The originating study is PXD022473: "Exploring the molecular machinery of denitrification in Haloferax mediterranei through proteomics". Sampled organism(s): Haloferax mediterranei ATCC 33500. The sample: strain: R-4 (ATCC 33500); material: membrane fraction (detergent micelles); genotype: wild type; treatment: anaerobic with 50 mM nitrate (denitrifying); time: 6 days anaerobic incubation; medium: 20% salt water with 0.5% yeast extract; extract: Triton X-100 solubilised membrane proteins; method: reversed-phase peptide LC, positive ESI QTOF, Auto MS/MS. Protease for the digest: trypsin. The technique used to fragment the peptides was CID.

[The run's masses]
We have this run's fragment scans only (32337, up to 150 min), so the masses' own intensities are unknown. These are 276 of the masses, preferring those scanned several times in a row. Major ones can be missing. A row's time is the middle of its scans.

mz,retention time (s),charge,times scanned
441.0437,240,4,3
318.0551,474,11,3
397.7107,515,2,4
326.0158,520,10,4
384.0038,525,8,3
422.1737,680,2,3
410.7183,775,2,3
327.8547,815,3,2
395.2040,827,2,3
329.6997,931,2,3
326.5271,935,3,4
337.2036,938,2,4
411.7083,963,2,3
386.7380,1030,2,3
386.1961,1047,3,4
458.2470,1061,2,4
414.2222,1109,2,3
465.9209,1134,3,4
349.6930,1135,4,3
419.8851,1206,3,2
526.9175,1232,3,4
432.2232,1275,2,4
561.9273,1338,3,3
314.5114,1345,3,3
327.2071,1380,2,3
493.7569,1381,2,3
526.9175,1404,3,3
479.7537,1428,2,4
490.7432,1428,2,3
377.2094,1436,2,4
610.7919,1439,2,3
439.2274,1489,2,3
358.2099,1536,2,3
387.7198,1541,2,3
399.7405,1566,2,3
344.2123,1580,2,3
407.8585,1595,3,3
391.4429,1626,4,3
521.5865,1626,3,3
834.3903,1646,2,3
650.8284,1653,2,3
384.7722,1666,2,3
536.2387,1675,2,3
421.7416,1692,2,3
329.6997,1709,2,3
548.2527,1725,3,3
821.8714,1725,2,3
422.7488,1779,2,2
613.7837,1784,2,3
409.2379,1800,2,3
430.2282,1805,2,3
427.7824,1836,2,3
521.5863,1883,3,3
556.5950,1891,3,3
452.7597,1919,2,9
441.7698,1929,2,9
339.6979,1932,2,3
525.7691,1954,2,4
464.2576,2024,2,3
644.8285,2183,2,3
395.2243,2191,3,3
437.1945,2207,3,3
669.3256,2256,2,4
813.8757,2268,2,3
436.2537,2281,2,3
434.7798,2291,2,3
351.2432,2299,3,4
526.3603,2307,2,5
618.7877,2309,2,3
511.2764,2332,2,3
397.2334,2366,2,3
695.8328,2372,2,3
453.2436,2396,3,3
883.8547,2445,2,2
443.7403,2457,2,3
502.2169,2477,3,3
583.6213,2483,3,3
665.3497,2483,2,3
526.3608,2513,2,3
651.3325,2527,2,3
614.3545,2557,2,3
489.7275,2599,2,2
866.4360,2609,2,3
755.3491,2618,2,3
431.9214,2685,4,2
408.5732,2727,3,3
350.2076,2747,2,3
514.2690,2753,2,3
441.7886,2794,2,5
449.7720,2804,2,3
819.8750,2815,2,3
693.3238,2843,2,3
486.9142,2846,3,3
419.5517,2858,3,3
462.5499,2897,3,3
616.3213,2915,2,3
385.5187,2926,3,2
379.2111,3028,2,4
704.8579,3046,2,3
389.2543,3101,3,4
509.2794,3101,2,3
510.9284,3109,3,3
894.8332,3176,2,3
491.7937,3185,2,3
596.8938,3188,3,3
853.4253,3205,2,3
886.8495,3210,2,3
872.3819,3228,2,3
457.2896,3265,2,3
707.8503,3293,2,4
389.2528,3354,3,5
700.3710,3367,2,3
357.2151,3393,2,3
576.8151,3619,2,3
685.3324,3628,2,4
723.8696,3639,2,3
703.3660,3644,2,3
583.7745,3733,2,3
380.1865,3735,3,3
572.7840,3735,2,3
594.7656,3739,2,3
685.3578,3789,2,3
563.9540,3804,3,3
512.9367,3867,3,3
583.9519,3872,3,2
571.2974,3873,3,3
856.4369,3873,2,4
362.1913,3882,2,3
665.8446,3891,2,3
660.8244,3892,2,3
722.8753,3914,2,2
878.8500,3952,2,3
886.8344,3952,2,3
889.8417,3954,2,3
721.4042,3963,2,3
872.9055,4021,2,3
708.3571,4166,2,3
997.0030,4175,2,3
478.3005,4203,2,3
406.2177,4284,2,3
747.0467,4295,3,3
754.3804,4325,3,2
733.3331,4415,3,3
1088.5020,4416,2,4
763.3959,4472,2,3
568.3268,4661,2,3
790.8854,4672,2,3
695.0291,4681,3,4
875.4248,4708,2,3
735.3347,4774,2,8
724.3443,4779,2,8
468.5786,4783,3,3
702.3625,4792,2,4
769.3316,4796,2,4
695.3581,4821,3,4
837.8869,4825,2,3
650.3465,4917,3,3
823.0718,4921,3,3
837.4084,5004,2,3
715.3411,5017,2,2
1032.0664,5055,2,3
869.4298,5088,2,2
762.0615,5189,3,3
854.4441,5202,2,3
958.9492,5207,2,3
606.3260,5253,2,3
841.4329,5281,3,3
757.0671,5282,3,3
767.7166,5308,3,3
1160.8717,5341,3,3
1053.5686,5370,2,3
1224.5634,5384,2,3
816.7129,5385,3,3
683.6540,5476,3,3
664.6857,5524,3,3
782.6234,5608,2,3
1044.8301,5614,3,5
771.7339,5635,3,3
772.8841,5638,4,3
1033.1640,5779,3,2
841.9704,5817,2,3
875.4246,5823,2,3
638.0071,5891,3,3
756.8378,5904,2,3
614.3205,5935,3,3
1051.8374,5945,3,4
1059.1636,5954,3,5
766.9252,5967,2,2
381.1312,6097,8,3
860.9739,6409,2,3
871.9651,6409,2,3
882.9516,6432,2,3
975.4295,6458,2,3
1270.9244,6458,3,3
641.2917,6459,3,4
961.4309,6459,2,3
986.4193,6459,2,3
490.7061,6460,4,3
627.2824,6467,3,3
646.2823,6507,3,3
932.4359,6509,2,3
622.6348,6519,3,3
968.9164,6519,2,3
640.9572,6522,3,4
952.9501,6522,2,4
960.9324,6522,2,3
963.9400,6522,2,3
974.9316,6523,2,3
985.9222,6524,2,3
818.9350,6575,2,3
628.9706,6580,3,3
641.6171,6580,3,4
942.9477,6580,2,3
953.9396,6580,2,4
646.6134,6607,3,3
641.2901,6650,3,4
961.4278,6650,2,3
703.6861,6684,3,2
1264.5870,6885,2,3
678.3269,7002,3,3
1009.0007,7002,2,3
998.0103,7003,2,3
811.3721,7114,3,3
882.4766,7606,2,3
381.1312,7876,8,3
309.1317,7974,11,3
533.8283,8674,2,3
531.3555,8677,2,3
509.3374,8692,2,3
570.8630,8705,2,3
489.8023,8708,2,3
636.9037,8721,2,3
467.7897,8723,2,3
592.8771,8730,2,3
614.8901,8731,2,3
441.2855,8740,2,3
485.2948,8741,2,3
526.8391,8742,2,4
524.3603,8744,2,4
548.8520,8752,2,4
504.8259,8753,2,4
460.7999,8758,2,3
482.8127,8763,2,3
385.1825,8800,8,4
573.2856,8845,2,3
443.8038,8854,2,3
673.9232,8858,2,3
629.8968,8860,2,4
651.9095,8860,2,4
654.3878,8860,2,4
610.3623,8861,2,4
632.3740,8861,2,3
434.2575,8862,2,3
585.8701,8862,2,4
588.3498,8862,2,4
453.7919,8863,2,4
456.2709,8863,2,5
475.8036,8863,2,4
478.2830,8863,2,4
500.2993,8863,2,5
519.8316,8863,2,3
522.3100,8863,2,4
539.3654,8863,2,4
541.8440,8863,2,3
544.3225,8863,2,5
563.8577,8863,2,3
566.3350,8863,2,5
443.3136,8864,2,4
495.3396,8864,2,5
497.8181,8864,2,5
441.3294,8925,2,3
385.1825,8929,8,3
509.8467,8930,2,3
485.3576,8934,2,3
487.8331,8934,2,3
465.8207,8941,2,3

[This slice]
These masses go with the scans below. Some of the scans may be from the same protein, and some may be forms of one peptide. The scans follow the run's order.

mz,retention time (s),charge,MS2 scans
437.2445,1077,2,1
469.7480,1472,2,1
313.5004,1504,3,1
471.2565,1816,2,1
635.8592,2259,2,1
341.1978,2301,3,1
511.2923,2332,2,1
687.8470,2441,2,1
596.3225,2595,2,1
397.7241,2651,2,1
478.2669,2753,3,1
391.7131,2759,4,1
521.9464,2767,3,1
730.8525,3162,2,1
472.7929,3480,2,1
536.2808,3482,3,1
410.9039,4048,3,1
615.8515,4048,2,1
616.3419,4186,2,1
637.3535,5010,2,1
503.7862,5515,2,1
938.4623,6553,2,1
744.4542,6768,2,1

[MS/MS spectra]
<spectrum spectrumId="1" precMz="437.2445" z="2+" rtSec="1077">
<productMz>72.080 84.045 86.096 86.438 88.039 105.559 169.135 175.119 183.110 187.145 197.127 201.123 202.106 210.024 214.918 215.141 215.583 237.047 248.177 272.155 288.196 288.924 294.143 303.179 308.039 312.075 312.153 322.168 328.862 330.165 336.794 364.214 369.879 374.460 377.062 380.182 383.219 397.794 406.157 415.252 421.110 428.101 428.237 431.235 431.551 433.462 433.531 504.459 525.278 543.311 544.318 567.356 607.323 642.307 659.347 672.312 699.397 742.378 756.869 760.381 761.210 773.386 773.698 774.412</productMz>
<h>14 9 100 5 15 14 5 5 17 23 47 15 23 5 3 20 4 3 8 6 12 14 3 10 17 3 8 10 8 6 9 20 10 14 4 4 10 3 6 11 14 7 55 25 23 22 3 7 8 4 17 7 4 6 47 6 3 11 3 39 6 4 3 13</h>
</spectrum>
Peptide matches: {"LTDLQQR": "very high"}
Fragment annotation:
86.096 L/I immonium
428.237 prec-18(2+)
197.127 b2-18
659.347 y5
431.235 y3
187.145 a2
215.141 b2
544.318 y4
88.039 D immonium
742.378 y6-18
303.179 y2
84.045 Q-17 immonium
312.153 b3-18
330.165 b3
175.119 y1

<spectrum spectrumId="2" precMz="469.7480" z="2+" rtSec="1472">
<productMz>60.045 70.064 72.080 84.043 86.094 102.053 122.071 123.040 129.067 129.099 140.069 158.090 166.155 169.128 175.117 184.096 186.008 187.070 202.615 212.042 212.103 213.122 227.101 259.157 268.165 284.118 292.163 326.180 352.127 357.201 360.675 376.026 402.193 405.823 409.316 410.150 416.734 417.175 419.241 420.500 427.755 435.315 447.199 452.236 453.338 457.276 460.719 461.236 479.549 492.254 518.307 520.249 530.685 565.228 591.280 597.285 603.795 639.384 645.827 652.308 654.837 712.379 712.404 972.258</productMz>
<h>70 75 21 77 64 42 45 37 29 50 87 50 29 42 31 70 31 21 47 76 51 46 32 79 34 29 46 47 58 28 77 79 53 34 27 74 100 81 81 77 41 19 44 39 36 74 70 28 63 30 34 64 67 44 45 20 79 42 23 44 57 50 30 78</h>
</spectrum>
Peptide matches: {"PEGHVPFR": "low"}
Fragment annotation:
419.241 y3
84.043 E-18 immonium
70.064 P immonium
520.249 b5
712.379 y6
158.090 y1-17
518.307 y4
227.101 b2
175.117 y1
492.254 a5
284.118 b3
461.236 prec-17(2+)
72.080 V immonium

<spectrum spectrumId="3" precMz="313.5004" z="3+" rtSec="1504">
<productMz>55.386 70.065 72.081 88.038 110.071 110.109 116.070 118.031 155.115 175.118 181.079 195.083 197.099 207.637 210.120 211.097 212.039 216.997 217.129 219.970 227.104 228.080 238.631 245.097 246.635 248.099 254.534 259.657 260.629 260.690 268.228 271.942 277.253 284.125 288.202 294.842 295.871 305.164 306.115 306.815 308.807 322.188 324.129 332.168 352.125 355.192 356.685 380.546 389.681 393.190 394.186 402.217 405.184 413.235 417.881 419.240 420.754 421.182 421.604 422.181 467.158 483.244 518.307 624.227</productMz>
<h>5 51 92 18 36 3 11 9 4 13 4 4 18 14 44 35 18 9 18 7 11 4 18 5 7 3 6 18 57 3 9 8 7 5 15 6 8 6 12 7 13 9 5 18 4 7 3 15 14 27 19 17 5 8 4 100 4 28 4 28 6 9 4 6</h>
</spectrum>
Peptide matches: {"PEGHVPFR": "very high"}
Fragment annotation:
419.240 y3
72.081 V immonium
260.629 b5(2+)
70.065 P immonium
210.120 y3(2+)
110.071 H immonium
211.097 b4(2+)
421.182 b4
393.190 a4
259.657 y4(2+)
402.217 y3-17
175.118 y1
227.104 b2
322.188 y2
324.129 int. EGH
284.125 b3
518.307 y4

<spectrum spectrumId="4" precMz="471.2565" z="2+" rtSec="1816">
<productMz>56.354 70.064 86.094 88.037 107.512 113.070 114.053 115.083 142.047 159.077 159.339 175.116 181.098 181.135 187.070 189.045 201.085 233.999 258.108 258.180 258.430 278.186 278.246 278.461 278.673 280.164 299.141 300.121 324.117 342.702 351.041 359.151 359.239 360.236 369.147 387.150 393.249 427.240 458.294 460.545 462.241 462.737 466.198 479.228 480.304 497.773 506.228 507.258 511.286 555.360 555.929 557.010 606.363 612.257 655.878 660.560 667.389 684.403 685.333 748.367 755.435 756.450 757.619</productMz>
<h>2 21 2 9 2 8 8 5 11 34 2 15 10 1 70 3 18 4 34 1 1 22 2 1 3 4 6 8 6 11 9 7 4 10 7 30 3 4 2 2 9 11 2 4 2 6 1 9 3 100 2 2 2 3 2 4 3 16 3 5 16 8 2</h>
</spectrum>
Peptide matches: {"DAAEPVLAR": "very high"}
Fragment annotation:
555.360 y5
187.070 b2
159.077 a2
258.108 b3
387.150 b4
278.186 y5(2+)
70.064 P immonium
201.085 int. AE
755.435 y7
684.403 y6
175.116 y1
342.702 y6(2+)
462.737 prec-17(2+)
359.239 y3
466.198 b5-18

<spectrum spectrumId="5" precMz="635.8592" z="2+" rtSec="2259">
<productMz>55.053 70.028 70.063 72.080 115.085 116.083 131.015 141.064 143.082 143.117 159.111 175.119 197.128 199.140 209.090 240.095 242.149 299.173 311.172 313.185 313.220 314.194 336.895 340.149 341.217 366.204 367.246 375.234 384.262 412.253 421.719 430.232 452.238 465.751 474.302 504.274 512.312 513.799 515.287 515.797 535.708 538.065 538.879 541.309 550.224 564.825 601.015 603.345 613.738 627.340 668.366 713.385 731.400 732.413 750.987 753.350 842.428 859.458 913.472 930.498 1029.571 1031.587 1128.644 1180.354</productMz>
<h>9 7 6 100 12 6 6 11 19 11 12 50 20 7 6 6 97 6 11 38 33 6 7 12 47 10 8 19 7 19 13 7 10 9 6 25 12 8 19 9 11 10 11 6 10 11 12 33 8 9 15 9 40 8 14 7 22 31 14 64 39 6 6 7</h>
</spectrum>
Peptide matches: {"AAVVAQQVETVR": "very high"}
Fragment annotation:
72.080 V immonium
242.149 b3
930.498 y8
175.119 y1
341.217 b4
731.400 y6
1029.571 y9
313.220 a4
603.345 y5
859.458 y7
504.274 y4
842.428 y7-17
375.234 y3
515.287 y9(2+)
143.082 b2
412.253 b5
668.366 b7
913.472 y8-17
421.719 y7-17(2+)
115.085 a2
564.825 y10(2+)
366.204 y6(2+)
713.385 y6-18
465.751 y8(2+)
627.340 prec-17(2+)
430.232 y7(2+)
1128.644 y10

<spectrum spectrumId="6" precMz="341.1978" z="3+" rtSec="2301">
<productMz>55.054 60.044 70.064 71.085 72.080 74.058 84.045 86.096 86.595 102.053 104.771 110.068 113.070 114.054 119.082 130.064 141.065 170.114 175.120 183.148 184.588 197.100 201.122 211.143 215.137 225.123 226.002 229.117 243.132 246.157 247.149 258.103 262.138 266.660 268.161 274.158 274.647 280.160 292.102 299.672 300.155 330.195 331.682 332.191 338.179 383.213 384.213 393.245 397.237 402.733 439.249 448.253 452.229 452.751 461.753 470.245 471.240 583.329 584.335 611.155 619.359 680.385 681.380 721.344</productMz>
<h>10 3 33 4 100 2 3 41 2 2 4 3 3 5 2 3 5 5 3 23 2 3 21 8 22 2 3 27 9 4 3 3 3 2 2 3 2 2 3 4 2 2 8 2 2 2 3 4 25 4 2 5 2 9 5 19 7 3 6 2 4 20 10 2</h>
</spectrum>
Peptide matches: {"VEIPLSHAR": "very high"}
Fragment annotation:
72.080 V immonium
86.096 L/I immonium
70.064 P immonium
229.117 b2
397.237 y7(2+)
183.148 int. IP-28
215.137 int. EI-28
201.122 a2
680.385 y6
470.245 y4
452.751 y8-18(2+)
243.132 int. EI
211.143 int. IP
461.753 y8(2+)
246.157 y2
583.329 y5
175.120 y1
84.045 E-18 immonium
60.044 S immonium
225.123 int. EI-18
452.229 y4-18
439.249 b4
383.213 y3
338.179 int. LSH

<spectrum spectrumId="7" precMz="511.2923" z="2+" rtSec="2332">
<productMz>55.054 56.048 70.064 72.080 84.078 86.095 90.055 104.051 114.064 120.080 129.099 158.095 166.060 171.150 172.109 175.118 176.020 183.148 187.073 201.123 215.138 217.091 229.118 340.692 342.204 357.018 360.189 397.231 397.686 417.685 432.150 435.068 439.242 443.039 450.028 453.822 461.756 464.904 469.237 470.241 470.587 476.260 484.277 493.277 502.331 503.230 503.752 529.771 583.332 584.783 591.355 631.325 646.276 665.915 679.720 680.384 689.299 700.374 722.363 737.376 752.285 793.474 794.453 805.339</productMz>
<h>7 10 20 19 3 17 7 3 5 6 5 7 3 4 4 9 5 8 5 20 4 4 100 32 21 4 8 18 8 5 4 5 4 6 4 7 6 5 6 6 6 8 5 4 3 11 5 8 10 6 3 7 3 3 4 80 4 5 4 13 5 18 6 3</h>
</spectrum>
The same neutral mass as scan 6, in a different charge state. Shared peaks include that scan's b2, y1, y4, y5, y6, y7(2+) and y8(2+).
Peptide matches: {"VEIPLSHAR": "very high"}
Fragment annotation:
229.118 b2
680.384 y6
340.692 y6(2+)
342.204 b3
201.123 a2
70.064 P immonium
72.080 V immonium
397.231 y7(2+)
793.474 y7
86.095 L/I immonium
583.332 y5
175.118 y1
158.095 y1-17
470.241 y4
461.756 y8(2+)

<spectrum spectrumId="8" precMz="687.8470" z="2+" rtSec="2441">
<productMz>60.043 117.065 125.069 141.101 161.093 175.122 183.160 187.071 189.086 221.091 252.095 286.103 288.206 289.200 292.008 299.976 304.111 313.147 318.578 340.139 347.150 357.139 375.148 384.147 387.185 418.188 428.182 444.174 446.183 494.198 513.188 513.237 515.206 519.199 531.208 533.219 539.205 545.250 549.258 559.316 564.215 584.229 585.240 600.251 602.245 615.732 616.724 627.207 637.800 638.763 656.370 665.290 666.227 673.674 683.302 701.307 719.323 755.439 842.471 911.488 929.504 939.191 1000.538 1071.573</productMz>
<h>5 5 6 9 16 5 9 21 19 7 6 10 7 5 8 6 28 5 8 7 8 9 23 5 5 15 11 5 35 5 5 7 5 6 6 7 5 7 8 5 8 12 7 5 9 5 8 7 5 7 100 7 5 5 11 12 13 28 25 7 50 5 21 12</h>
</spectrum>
Peptide matches: {"TSDAASSVPAEALR": "very high"}
Fragment annotation:
656.370 y6
929.504 y9
446.183 b5
755.439 y7
304.111 b3
842.471 y8
375.148 b4
1000.538 y10
187.071 int. DA
189.086 b2
161.093 a2
719.323 b8
701.307 b8-18
1071.573 y11
428.182 b5-18
286.103 b3-18
357.139 b4-18
602.245 b7-18
533.219 b6
911.488 y9-18
288.206 y2
559.316 y5
60.043 S immonium
175.122 y1
515.206 b6-18

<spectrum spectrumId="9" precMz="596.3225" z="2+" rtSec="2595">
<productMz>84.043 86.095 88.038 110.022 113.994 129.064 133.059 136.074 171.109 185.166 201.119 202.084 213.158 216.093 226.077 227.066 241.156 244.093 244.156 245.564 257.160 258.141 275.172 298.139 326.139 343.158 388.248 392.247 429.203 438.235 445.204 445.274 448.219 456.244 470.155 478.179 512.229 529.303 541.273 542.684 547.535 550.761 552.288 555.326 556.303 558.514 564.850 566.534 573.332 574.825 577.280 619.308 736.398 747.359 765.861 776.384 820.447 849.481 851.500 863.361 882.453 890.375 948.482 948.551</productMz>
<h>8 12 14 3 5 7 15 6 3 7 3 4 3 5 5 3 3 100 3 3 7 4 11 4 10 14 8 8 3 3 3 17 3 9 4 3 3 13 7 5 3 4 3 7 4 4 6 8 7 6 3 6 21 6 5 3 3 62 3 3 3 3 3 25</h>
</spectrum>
Peptide matches: {"DQVLYQGLQK": "very high"}
Fragment annotation:
244.093 b2
849.481 y7
948.551 y8
736.398 y6
445.274 y4
88.038 a1
343.158 b3
86.095 L/I immonium
275.172 y2
326.139 b3-17
456.244 b4
388.248 y3
84.043 Q-17 immonium
573.332 y5
185.166 int. VL-28
257.160 y2-18
747.359 b6
136.074 Y immonium
619.308 b5
258.141 y2-17
556.303 y5-17
213.158 int. VL
438.235 b4-18
227.066 b2-17

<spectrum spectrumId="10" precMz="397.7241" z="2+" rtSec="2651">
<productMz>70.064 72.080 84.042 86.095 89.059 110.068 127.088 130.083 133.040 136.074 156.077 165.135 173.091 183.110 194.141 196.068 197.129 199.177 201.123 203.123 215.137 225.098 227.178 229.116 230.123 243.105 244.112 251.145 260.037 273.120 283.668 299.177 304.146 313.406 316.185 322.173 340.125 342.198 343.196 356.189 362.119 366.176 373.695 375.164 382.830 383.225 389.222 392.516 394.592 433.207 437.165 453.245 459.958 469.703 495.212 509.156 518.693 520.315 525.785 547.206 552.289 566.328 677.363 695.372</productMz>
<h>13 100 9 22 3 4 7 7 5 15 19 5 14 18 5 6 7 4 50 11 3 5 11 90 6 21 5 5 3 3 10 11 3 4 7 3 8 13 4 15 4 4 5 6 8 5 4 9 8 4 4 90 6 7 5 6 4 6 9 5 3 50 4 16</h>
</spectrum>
Relative to scan 7, this peptide measures about 227.14 Da lighter. Recurring here: that scan's b2 and b3. Moved by the same mass, divided by the ion's charge: that scan's y4 to 243.105 (y2 here), y5 to 356.189 (y3 here), y6 to 453.245 (y4 here), y7 to 566.328 (y5 here), y7(2+) to 283.668 (y5(2+) here).
Peptide matches: {"VEIPLSH": "very high"}
Fragment annotation:
72.080 V immonium
229.116 b2
453.245 y4
566.328 y5
201.123 a2
86.095 L/I immonium
243.105 y2
156.077 y1
695.372 y6
356.189 y3
70.064 P immonium
342.198 b3
283.668 y5(2+)
225.098 y2-18
677.363 y6-18

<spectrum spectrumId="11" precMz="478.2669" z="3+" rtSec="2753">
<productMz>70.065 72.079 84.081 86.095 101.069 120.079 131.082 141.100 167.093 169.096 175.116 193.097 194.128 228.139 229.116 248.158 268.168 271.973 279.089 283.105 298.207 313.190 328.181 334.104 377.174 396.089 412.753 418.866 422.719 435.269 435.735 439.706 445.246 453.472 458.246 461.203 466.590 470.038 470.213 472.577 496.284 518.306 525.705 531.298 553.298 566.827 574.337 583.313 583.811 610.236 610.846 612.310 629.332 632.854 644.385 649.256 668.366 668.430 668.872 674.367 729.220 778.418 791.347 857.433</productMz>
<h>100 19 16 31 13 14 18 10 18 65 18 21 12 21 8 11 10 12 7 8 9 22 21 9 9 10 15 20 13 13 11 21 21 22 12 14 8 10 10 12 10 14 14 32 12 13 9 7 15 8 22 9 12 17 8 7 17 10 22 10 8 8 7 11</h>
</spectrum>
Compared with scan 3, the neutral mass is about 494.30 Da heavier. Shared peaks include scan 3's y1 and y4. Moved by the same mass, divided by the ion's charge: that scan's b3 to 778.418 (b8 here), b4(2+) to 458.246 (b9(2+) here).
Peptide matches: {"PAVARPEGHVPFR": "very high"}
Fragment annotation:
70.065 P immonium
169.096 b2
668.872 y12(2+) isotope
328.181 y5(2+)
72.079 V immonium
175.116 y1
632.854 y11(2+)
668.366 y12(2+)
518.306 y4
120.079 F immonium
458.246 b9(2+)
248.158 b5(2+)
268.168 b3
141.100 a2
574.337 b6-18
778.418 b8
583.313 y10(2+)

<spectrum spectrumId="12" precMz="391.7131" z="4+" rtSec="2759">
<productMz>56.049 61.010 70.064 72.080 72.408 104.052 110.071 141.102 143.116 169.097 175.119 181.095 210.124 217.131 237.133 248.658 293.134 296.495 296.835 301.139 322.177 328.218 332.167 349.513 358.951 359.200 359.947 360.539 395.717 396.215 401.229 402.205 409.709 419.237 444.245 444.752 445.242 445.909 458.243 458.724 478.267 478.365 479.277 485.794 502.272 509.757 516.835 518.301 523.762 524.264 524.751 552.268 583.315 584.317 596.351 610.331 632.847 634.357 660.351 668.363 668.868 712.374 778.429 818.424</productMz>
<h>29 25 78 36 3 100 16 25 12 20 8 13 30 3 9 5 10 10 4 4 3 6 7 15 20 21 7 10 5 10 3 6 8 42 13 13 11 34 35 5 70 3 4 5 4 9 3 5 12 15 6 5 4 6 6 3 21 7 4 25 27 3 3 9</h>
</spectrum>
Relative to scan 11, this peptide measures about 131.04 Da heavier. The peaks in common include scan 11's y1, y4, y10(2+), y11(2+) and y12(2+). Moved by the same mass, divided by the ion's charge: that scan's b9(2+) to 523.762 (b10(2+) here).
Peptide matches: {"MPAVARPEGHVPFR": "very high"}
Fragment annotation:
104.052 M immonium
70.064 P immonium
478.267 y13(3+)
419.237 y3
72.080 V immonium
445.909 y12(3+)
210.124 y3(2+)
668.868 y12(2+) isotope
141.102 int. PA-28
668.363 y12(2+)
632.847 y11(2+)
359.200 y13(4+) isotope
169.097 int. PA
358.951 y13(4+)
110.071 H immonium
349.513 b10(3+)
523.762 b10(2+)
237.133 int. HV
175.119 y1
518.301 y4
583.315 y10(2+)
401.229 y3-18

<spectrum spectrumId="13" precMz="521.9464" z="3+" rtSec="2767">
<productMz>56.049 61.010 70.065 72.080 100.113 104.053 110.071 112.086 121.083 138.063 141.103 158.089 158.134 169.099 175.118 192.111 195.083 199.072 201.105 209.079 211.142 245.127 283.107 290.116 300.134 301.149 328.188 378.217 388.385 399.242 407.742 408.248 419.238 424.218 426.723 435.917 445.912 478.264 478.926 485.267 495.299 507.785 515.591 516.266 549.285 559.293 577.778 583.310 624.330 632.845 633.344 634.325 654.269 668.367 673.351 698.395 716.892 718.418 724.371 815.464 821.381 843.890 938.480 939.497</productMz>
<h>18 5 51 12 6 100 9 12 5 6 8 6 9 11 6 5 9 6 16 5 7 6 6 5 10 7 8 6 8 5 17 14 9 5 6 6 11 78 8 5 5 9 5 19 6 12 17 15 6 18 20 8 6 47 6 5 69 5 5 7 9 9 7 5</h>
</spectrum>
Same neutral mass as scan 12, in a different charge state and at about the same time. The peaks in common include scan 12's y1, y3, y10(2+), y11(2+), y12(2+), y12(3+) and y13(3+).
Peptide matches: {"MPAVARPEGHVPFR": "very high"}
Fragment annotation:
104.053 M immonium
478.264 y13(3+)
716.892 y13(2+)
70.065 P immonium
668.367 y12(2+)
633.344 y11(2+) isotope
516.266 prec-17(3+)
632.845 y11(2+)
201.105 a2
583.310 y10(2+)
72.080 V immonium
112.086 R-17 immonium
445.912 y12(3+)
300.134 b3
419.238 y3
110.071 H immonium
328.188 y5(2+)
938.480 y8
426.723 b8(2+)
245.127 int. PF
175.118 y1
158.089 y1-17
624.330 y11-17(2+)
495.299 int. PAVAR

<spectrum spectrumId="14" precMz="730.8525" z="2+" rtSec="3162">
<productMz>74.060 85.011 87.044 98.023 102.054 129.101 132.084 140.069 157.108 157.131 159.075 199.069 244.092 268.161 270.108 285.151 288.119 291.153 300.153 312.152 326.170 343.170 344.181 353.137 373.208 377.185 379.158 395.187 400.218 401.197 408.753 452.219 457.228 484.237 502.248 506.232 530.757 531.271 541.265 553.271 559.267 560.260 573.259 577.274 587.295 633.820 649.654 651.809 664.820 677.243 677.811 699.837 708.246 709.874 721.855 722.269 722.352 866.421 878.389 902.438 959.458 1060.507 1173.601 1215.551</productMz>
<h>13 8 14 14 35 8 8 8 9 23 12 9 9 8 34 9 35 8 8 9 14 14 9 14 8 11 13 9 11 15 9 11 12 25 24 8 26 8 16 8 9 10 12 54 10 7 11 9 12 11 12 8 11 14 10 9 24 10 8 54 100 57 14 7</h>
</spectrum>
Peptide matches: {"ASELTGPEVAEMAR": "high"}
Fragment annotation:
959.458 y9
1060.507 y10
902.438 y8
577.274 y5
288.119 b3
102.054 E immonium
270.108 b3-18
530.757 y10(2+)
484.237 b5-18
502.248 b5
722.352 prec-17(2+)
541.265 b6-18
401.197 b4
326.170 int. PEV
1173.601 y11
74.060 T immonium
159.075 b2
587.295 y11(2+)
721.855 prec-18(2+)
866.421 b9-18
560.260 y5-17
157.108 y1-18
559.267 b6
651.809 y12(2+)
344.181 int. ELT
506.232 y4
300.153 int. EVA
373.208 a4
531.271 a6
1215.551 b12

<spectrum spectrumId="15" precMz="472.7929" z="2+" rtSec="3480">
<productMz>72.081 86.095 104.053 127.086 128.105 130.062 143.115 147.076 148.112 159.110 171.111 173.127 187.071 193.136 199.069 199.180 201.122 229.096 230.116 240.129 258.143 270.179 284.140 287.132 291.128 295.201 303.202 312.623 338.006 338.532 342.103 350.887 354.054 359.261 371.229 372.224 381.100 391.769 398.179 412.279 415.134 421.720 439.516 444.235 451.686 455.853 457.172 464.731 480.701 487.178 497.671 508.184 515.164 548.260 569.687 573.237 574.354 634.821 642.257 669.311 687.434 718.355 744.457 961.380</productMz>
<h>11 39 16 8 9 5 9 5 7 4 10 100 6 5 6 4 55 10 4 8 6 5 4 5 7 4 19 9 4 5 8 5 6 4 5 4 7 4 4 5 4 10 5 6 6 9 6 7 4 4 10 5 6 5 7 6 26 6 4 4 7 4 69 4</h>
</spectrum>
Peptide matches: {"SLGIGTIGVK": "low"}
Fragment annotation:
173.127 a2
744.457 y8
201.122 b2
86.095 L/I immonium
574.354 y6
303.202 y3
72.081 V immonium
171.111 int. LG
687.434 y7
258.143 b3
270.179 int. IGV
371.229 b4

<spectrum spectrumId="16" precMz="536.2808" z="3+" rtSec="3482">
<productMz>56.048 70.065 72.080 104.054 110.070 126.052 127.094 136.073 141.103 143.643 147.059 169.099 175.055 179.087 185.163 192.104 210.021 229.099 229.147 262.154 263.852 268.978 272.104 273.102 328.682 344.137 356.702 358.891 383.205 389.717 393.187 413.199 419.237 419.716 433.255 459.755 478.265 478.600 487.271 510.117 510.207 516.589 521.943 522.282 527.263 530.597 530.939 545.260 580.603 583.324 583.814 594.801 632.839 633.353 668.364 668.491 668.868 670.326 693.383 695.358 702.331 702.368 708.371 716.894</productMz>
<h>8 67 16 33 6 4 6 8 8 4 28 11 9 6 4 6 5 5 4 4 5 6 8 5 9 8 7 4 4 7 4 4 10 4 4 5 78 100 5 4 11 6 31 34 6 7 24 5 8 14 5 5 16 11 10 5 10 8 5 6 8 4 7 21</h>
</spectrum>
Compared with scan 12, this peptide measures about 43.00 Da heavier. The peaks in common include that scan's y3, y10(2+), y11(2+), y12(2+) and y13(3+). Moved by the same mass, divided by the ion's charge: scan 12's b10(2+) to 545.260.
Peptide matches: {"(+43.01)-MPAVARPEGHVPFR": "high"}
Fragment annotation:
478.600 y13(3+) isotope
478.265 y13(3+)
70.065 P immonium
104.054 M immonium
147.059 a1
716.894 y13(2+)
72.080 V immonium
632.839 y11(2+)
583.324 y10(2+)
419.237 y3
668.868 y12(2+) isotope
668.364 y12(2+)
175.055 b1
272.104 b2
530.597 prec-17(3+)
356.702 y6(2+)
708.371 y13-17(2+)
695.358 y6-17
110.070 H immonium
594.801 b11(2+)
545.260 b10(2+)
383.205 int. RPE

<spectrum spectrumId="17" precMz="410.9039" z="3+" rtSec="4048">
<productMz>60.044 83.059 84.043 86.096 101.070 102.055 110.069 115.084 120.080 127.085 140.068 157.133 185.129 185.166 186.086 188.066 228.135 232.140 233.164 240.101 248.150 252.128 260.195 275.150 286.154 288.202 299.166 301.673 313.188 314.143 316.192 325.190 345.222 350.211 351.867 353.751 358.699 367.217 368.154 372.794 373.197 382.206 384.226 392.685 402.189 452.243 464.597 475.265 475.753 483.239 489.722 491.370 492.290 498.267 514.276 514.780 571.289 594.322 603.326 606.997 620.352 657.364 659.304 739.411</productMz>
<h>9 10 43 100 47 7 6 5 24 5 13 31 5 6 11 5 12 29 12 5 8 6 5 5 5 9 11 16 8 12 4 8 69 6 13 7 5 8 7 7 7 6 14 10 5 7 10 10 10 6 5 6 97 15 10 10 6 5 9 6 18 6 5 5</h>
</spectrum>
Peptide matches: {"ALQANIQFLGR": "very high"}
Fragment annotation:
86.096 L/I immonium
492.290 y4
345.222 y3
101.070 Q immonium
84.043 Q-17 immonium
157.133 a2
232.140 y2
120.080 F immonium
620.352 y5
498.267 b5
384.226 b4
228.135 int. NI
186.086 int. AN
475.265 y4-17
603.326 y5-17
313.188 b3
367.217 y6(2+)
739.411 b7
594.322 b6-17
185.129 b2

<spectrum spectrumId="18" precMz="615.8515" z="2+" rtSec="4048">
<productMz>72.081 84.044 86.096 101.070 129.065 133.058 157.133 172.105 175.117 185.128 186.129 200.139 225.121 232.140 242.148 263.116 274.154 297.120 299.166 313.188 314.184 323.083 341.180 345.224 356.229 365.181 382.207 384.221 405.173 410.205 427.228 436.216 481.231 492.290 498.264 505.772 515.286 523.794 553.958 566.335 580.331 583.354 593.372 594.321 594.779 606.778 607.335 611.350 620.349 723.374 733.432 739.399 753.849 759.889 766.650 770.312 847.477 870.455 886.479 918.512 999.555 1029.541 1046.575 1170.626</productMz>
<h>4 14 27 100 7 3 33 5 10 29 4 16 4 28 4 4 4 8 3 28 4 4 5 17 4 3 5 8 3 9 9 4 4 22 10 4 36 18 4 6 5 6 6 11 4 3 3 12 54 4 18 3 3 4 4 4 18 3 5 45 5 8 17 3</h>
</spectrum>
The same neutral mass as scan 17, at another charge and at about the same time. Shared peaks include that scan's b3, b4, b5, b7, y2, y3, y4 and y5.
Peptide matches: {"ALQANIQFLGR": "very high"}
Fragment annotation:
101.070 Q immonium
620.349 y5
918.512 y8
157.133 a2
185.128 b2
313.188 b3
232.140 y2
86.096 L/I immonium
492.290 y4
847.477 y7
523.794 y9(2+)
733.432 y6
345.224 y3
1046.575 y9
84.044 Q-17 immonium
611.350 b6
594.321 b6-17
175.117 y1
498.264 b5
427.228 int. LQAN
384.221 b4
1029.541 y9-17
583.354 a6
886.479 b8
580.331 y10(2+)
999.555 b9
356.229 a4
242.148 int. LQ
607.335 prec-17(2+)
739.399 b7

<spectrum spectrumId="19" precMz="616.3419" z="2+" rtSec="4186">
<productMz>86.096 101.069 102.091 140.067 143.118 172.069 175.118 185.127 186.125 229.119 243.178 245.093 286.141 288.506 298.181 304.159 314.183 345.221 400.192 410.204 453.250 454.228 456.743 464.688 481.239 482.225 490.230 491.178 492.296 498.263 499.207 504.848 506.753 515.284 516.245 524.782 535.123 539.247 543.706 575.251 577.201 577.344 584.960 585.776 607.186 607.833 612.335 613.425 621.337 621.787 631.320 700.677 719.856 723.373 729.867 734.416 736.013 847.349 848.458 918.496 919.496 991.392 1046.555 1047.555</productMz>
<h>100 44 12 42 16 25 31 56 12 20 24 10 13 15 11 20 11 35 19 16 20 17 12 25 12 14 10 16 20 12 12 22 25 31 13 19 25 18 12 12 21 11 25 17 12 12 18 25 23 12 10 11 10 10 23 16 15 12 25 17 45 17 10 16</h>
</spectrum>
Against scan 17, this peptide measures about 0.98 Da heavier. Shared peaks include scan 17's b2, b5, y3 and y4. Shifted by that mass: scan 17's y5 to 621.337.
Peptide matches: {"ALQANIQ(+0.98)FLGR": "very high"}
Fragment annotation:
86.096 L/I immonium
185.127 b2
919.496 y8
101.069 Q immonium
345.221 y3
175.118 y1
848.458 y7
621.337 y5
492.296 y4
1047.555 y9
734.416 y6
607.833 prec-17(2+)
481.239 b5-17
498.263 b5
723.373 b7-17

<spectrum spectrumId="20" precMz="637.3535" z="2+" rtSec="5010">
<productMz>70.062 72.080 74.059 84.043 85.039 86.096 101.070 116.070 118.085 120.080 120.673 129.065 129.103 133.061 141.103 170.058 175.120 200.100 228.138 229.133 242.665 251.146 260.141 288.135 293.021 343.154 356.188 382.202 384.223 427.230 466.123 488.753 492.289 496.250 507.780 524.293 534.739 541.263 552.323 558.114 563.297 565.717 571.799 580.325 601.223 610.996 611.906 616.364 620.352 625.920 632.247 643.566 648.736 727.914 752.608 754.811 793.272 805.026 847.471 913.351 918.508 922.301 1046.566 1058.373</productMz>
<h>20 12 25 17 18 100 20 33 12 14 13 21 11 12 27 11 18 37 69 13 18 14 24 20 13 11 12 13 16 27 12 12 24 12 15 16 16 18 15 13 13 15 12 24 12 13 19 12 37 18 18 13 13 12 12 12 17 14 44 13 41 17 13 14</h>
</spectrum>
Relative to scan 17, this peptide measures about 43.00 Da heavier. Shared peaks include that scan's y4 and y5. Shifted by that mass: scan 17's b2 to 228.138, b3 to 356.188, b4 to 427.230, b5 to 541.263.
Peptide matches: {"(+43.01)-ALQANIQFLGR": "high"}
Fragment annotation:
86.096 L/I immonium
228.138 b2
847.471 y7
918.508 y8
620.352 y5
427.230 b4
492.289 y4
580.325 y10(2+)
101.070 Q immonium
541.263 b5
175.120 y1
84.043 Q-17 immonium
120.080 F immonium
1046.566 y9
356.188 b3

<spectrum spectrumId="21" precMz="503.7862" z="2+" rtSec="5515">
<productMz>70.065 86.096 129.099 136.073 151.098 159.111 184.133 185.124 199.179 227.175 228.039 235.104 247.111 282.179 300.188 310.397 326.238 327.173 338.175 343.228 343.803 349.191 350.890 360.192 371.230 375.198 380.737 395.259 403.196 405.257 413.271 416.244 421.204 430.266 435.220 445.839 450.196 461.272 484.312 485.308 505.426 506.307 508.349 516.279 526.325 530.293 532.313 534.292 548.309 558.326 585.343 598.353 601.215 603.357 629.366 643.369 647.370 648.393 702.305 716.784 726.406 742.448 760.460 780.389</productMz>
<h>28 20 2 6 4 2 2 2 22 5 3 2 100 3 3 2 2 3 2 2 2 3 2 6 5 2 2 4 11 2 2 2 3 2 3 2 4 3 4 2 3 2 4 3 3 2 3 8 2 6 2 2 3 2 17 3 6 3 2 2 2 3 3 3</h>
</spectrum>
Peptide matches: {"LIYASVLPM": "high"}
Fragment annotation:
247.111 y2
70.065 P immonium
199.179 a2
86.096 L/I immonium
629.366 b6-18
360.192 y3
647.370 b6
136.073 Y immonium
227.175 b2
780.389 y7
300.188 int. SVL
421.204 int. YASV
461.272 b4
760.460 b7
282.179 int. SVL-18
435.220 int. IYAS
742.448 b7-18
548.309 b5
530.293 b5-18

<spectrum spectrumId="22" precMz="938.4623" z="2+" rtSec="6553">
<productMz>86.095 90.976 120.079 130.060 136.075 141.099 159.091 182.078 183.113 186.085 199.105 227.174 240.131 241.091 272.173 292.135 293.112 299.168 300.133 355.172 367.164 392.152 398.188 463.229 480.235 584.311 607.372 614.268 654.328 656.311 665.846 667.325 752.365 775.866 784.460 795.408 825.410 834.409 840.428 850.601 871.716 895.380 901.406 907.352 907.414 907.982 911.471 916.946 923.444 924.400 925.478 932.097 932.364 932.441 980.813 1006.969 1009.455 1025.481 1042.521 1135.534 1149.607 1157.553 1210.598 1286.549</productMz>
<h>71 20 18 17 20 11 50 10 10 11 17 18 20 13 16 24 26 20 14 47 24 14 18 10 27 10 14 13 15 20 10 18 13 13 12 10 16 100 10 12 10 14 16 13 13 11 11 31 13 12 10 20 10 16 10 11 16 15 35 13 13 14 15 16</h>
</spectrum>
Peptide matches: {"ILNNQWAAMPAWLGQY": "high"}
Fragment annotation:
834.409 y7
86.095 L/I immonium
159.091 W immonium
355.172 int. PAW
1042.521 b9
293.112 y2-17
367.164 y3
136.075 Y immonium
299.168 int. LGQ
227.174 b2
1025.481 b9-17
1210.598 b11
752.365 b6-17
911.471 b8
840.428 b7
182.078 y1

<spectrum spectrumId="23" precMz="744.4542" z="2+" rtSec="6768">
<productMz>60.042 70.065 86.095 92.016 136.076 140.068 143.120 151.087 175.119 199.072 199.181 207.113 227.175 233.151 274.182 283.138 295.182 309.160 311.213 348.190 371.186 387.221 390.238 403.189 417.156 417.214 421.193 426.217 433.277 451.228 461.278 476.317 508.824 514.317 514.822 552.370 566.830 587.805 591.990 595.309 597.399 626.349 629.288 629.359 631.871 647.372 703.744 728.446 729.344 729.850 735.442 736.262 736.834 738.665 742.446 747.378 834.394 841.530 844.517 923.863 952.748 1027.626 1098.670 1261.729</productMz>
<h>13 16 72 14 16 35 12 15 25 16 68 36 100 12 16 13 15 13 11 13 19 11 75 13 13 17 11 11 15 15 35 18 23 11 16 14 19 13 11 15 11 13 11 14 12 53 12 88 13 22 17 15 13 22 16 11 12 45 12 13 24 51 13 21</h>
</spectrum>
Compared with scan 21, the neutral mass is about 481.34 Da heavier. Shared peaks include scan 21's b2, b4 and b6. Shifted by that mass: that scan's y2 to 728.446 (y6 here), y3 to 841.530 (y7 here), y7 to 1261.729 (y11 here).
Peptide matches: {"LIYASVLPMILVR": "very high"}
Fragment annotation:
227.175 b2
728.446 y6
390.238 b3
86.095 L/I immonium
199.181 a2
647.372 b6
1027.626 y9
841.530 y7
461.278 b4
175.119 y1
1261.729 y11
735.442 prec-18(2+)
274.182 y2
70.065 P immonium
136.076 Y immonium
742.446 b7-18
433.277 a4
629.359 b6-18
348.190 int. IYA
1098.670 y10
514.317 y9(2+)

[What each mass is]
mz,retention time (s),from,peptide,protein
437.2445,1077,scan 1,LTDLQQR,Uncharacterized protein (I3R672)
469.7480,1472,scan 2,PEGHVPFR (uncertain),"secY, if the peptide is right"
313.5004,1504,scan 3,PEGHVPFR,secY
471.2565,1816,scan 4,DAAEPVLAR,secY
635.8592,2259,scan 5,AAVVAQQVETVR,Uncharacterized protein (I3R672)
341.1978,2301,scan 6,VEIPLSHAR,secY
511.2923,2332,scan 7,VEIPLSHAR,secY
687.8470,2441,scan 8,TSDAASSVPAEALR,Uncharacterized protein (I3R672)
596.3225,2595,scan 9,DQVLYQGLQK,secY
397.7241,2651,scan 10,VEIPLSH,secY
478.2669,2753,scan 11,PAVARPEGHVPFR,secY
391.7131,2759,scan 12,MPAVARPEGHVPFR,secY
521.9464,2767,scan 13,MPAVARPEGHVPFR,secY
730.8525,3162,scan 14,ASELTGPEVAEMAR,Uncharacterized protein (I3R672)
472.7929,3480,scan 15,SLGIGTIGVK (only a guess),"secY, if the peptide is right"
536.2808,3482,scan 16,(+43.01)-MPAVARPEGHVPFR,secY
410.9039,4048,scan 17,ALQANIQFLGR,secY
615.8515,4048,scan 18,ALQANIQFLGR,secY
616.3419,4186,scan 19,ALQANIQ(+0.98)FLGR,secY
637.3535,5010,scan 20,(+43.01)-ALQANIQFLGR,secY
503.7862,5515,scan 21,LIYASVLPM,secY
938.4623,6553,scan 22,ILNNQWAAMPAWLGQY,secY
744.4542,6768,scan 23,LIYASVLPMILVR,secY

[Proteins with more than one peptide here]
- Scans 1, 5, 8 and 14: 4 peptides of Uncharacterized protein (HFX_2040, I3R672). These scans cover residues 108-119, 122-128, 167-180 and 196-209 of its 341 residues.
- Scans 3, 4, 6, 7, 9, 10, 11, 12, 13, 16, 17, 18, 19, 20, 21, 22 and 23: 11 peptides of Protein translocase subunit SecY (secY, I3R7N6). These scans cover residues 5-27, 108-117, 267-275 and 287-326 of its 489 residues. Scans 2 and 15 may belong here too.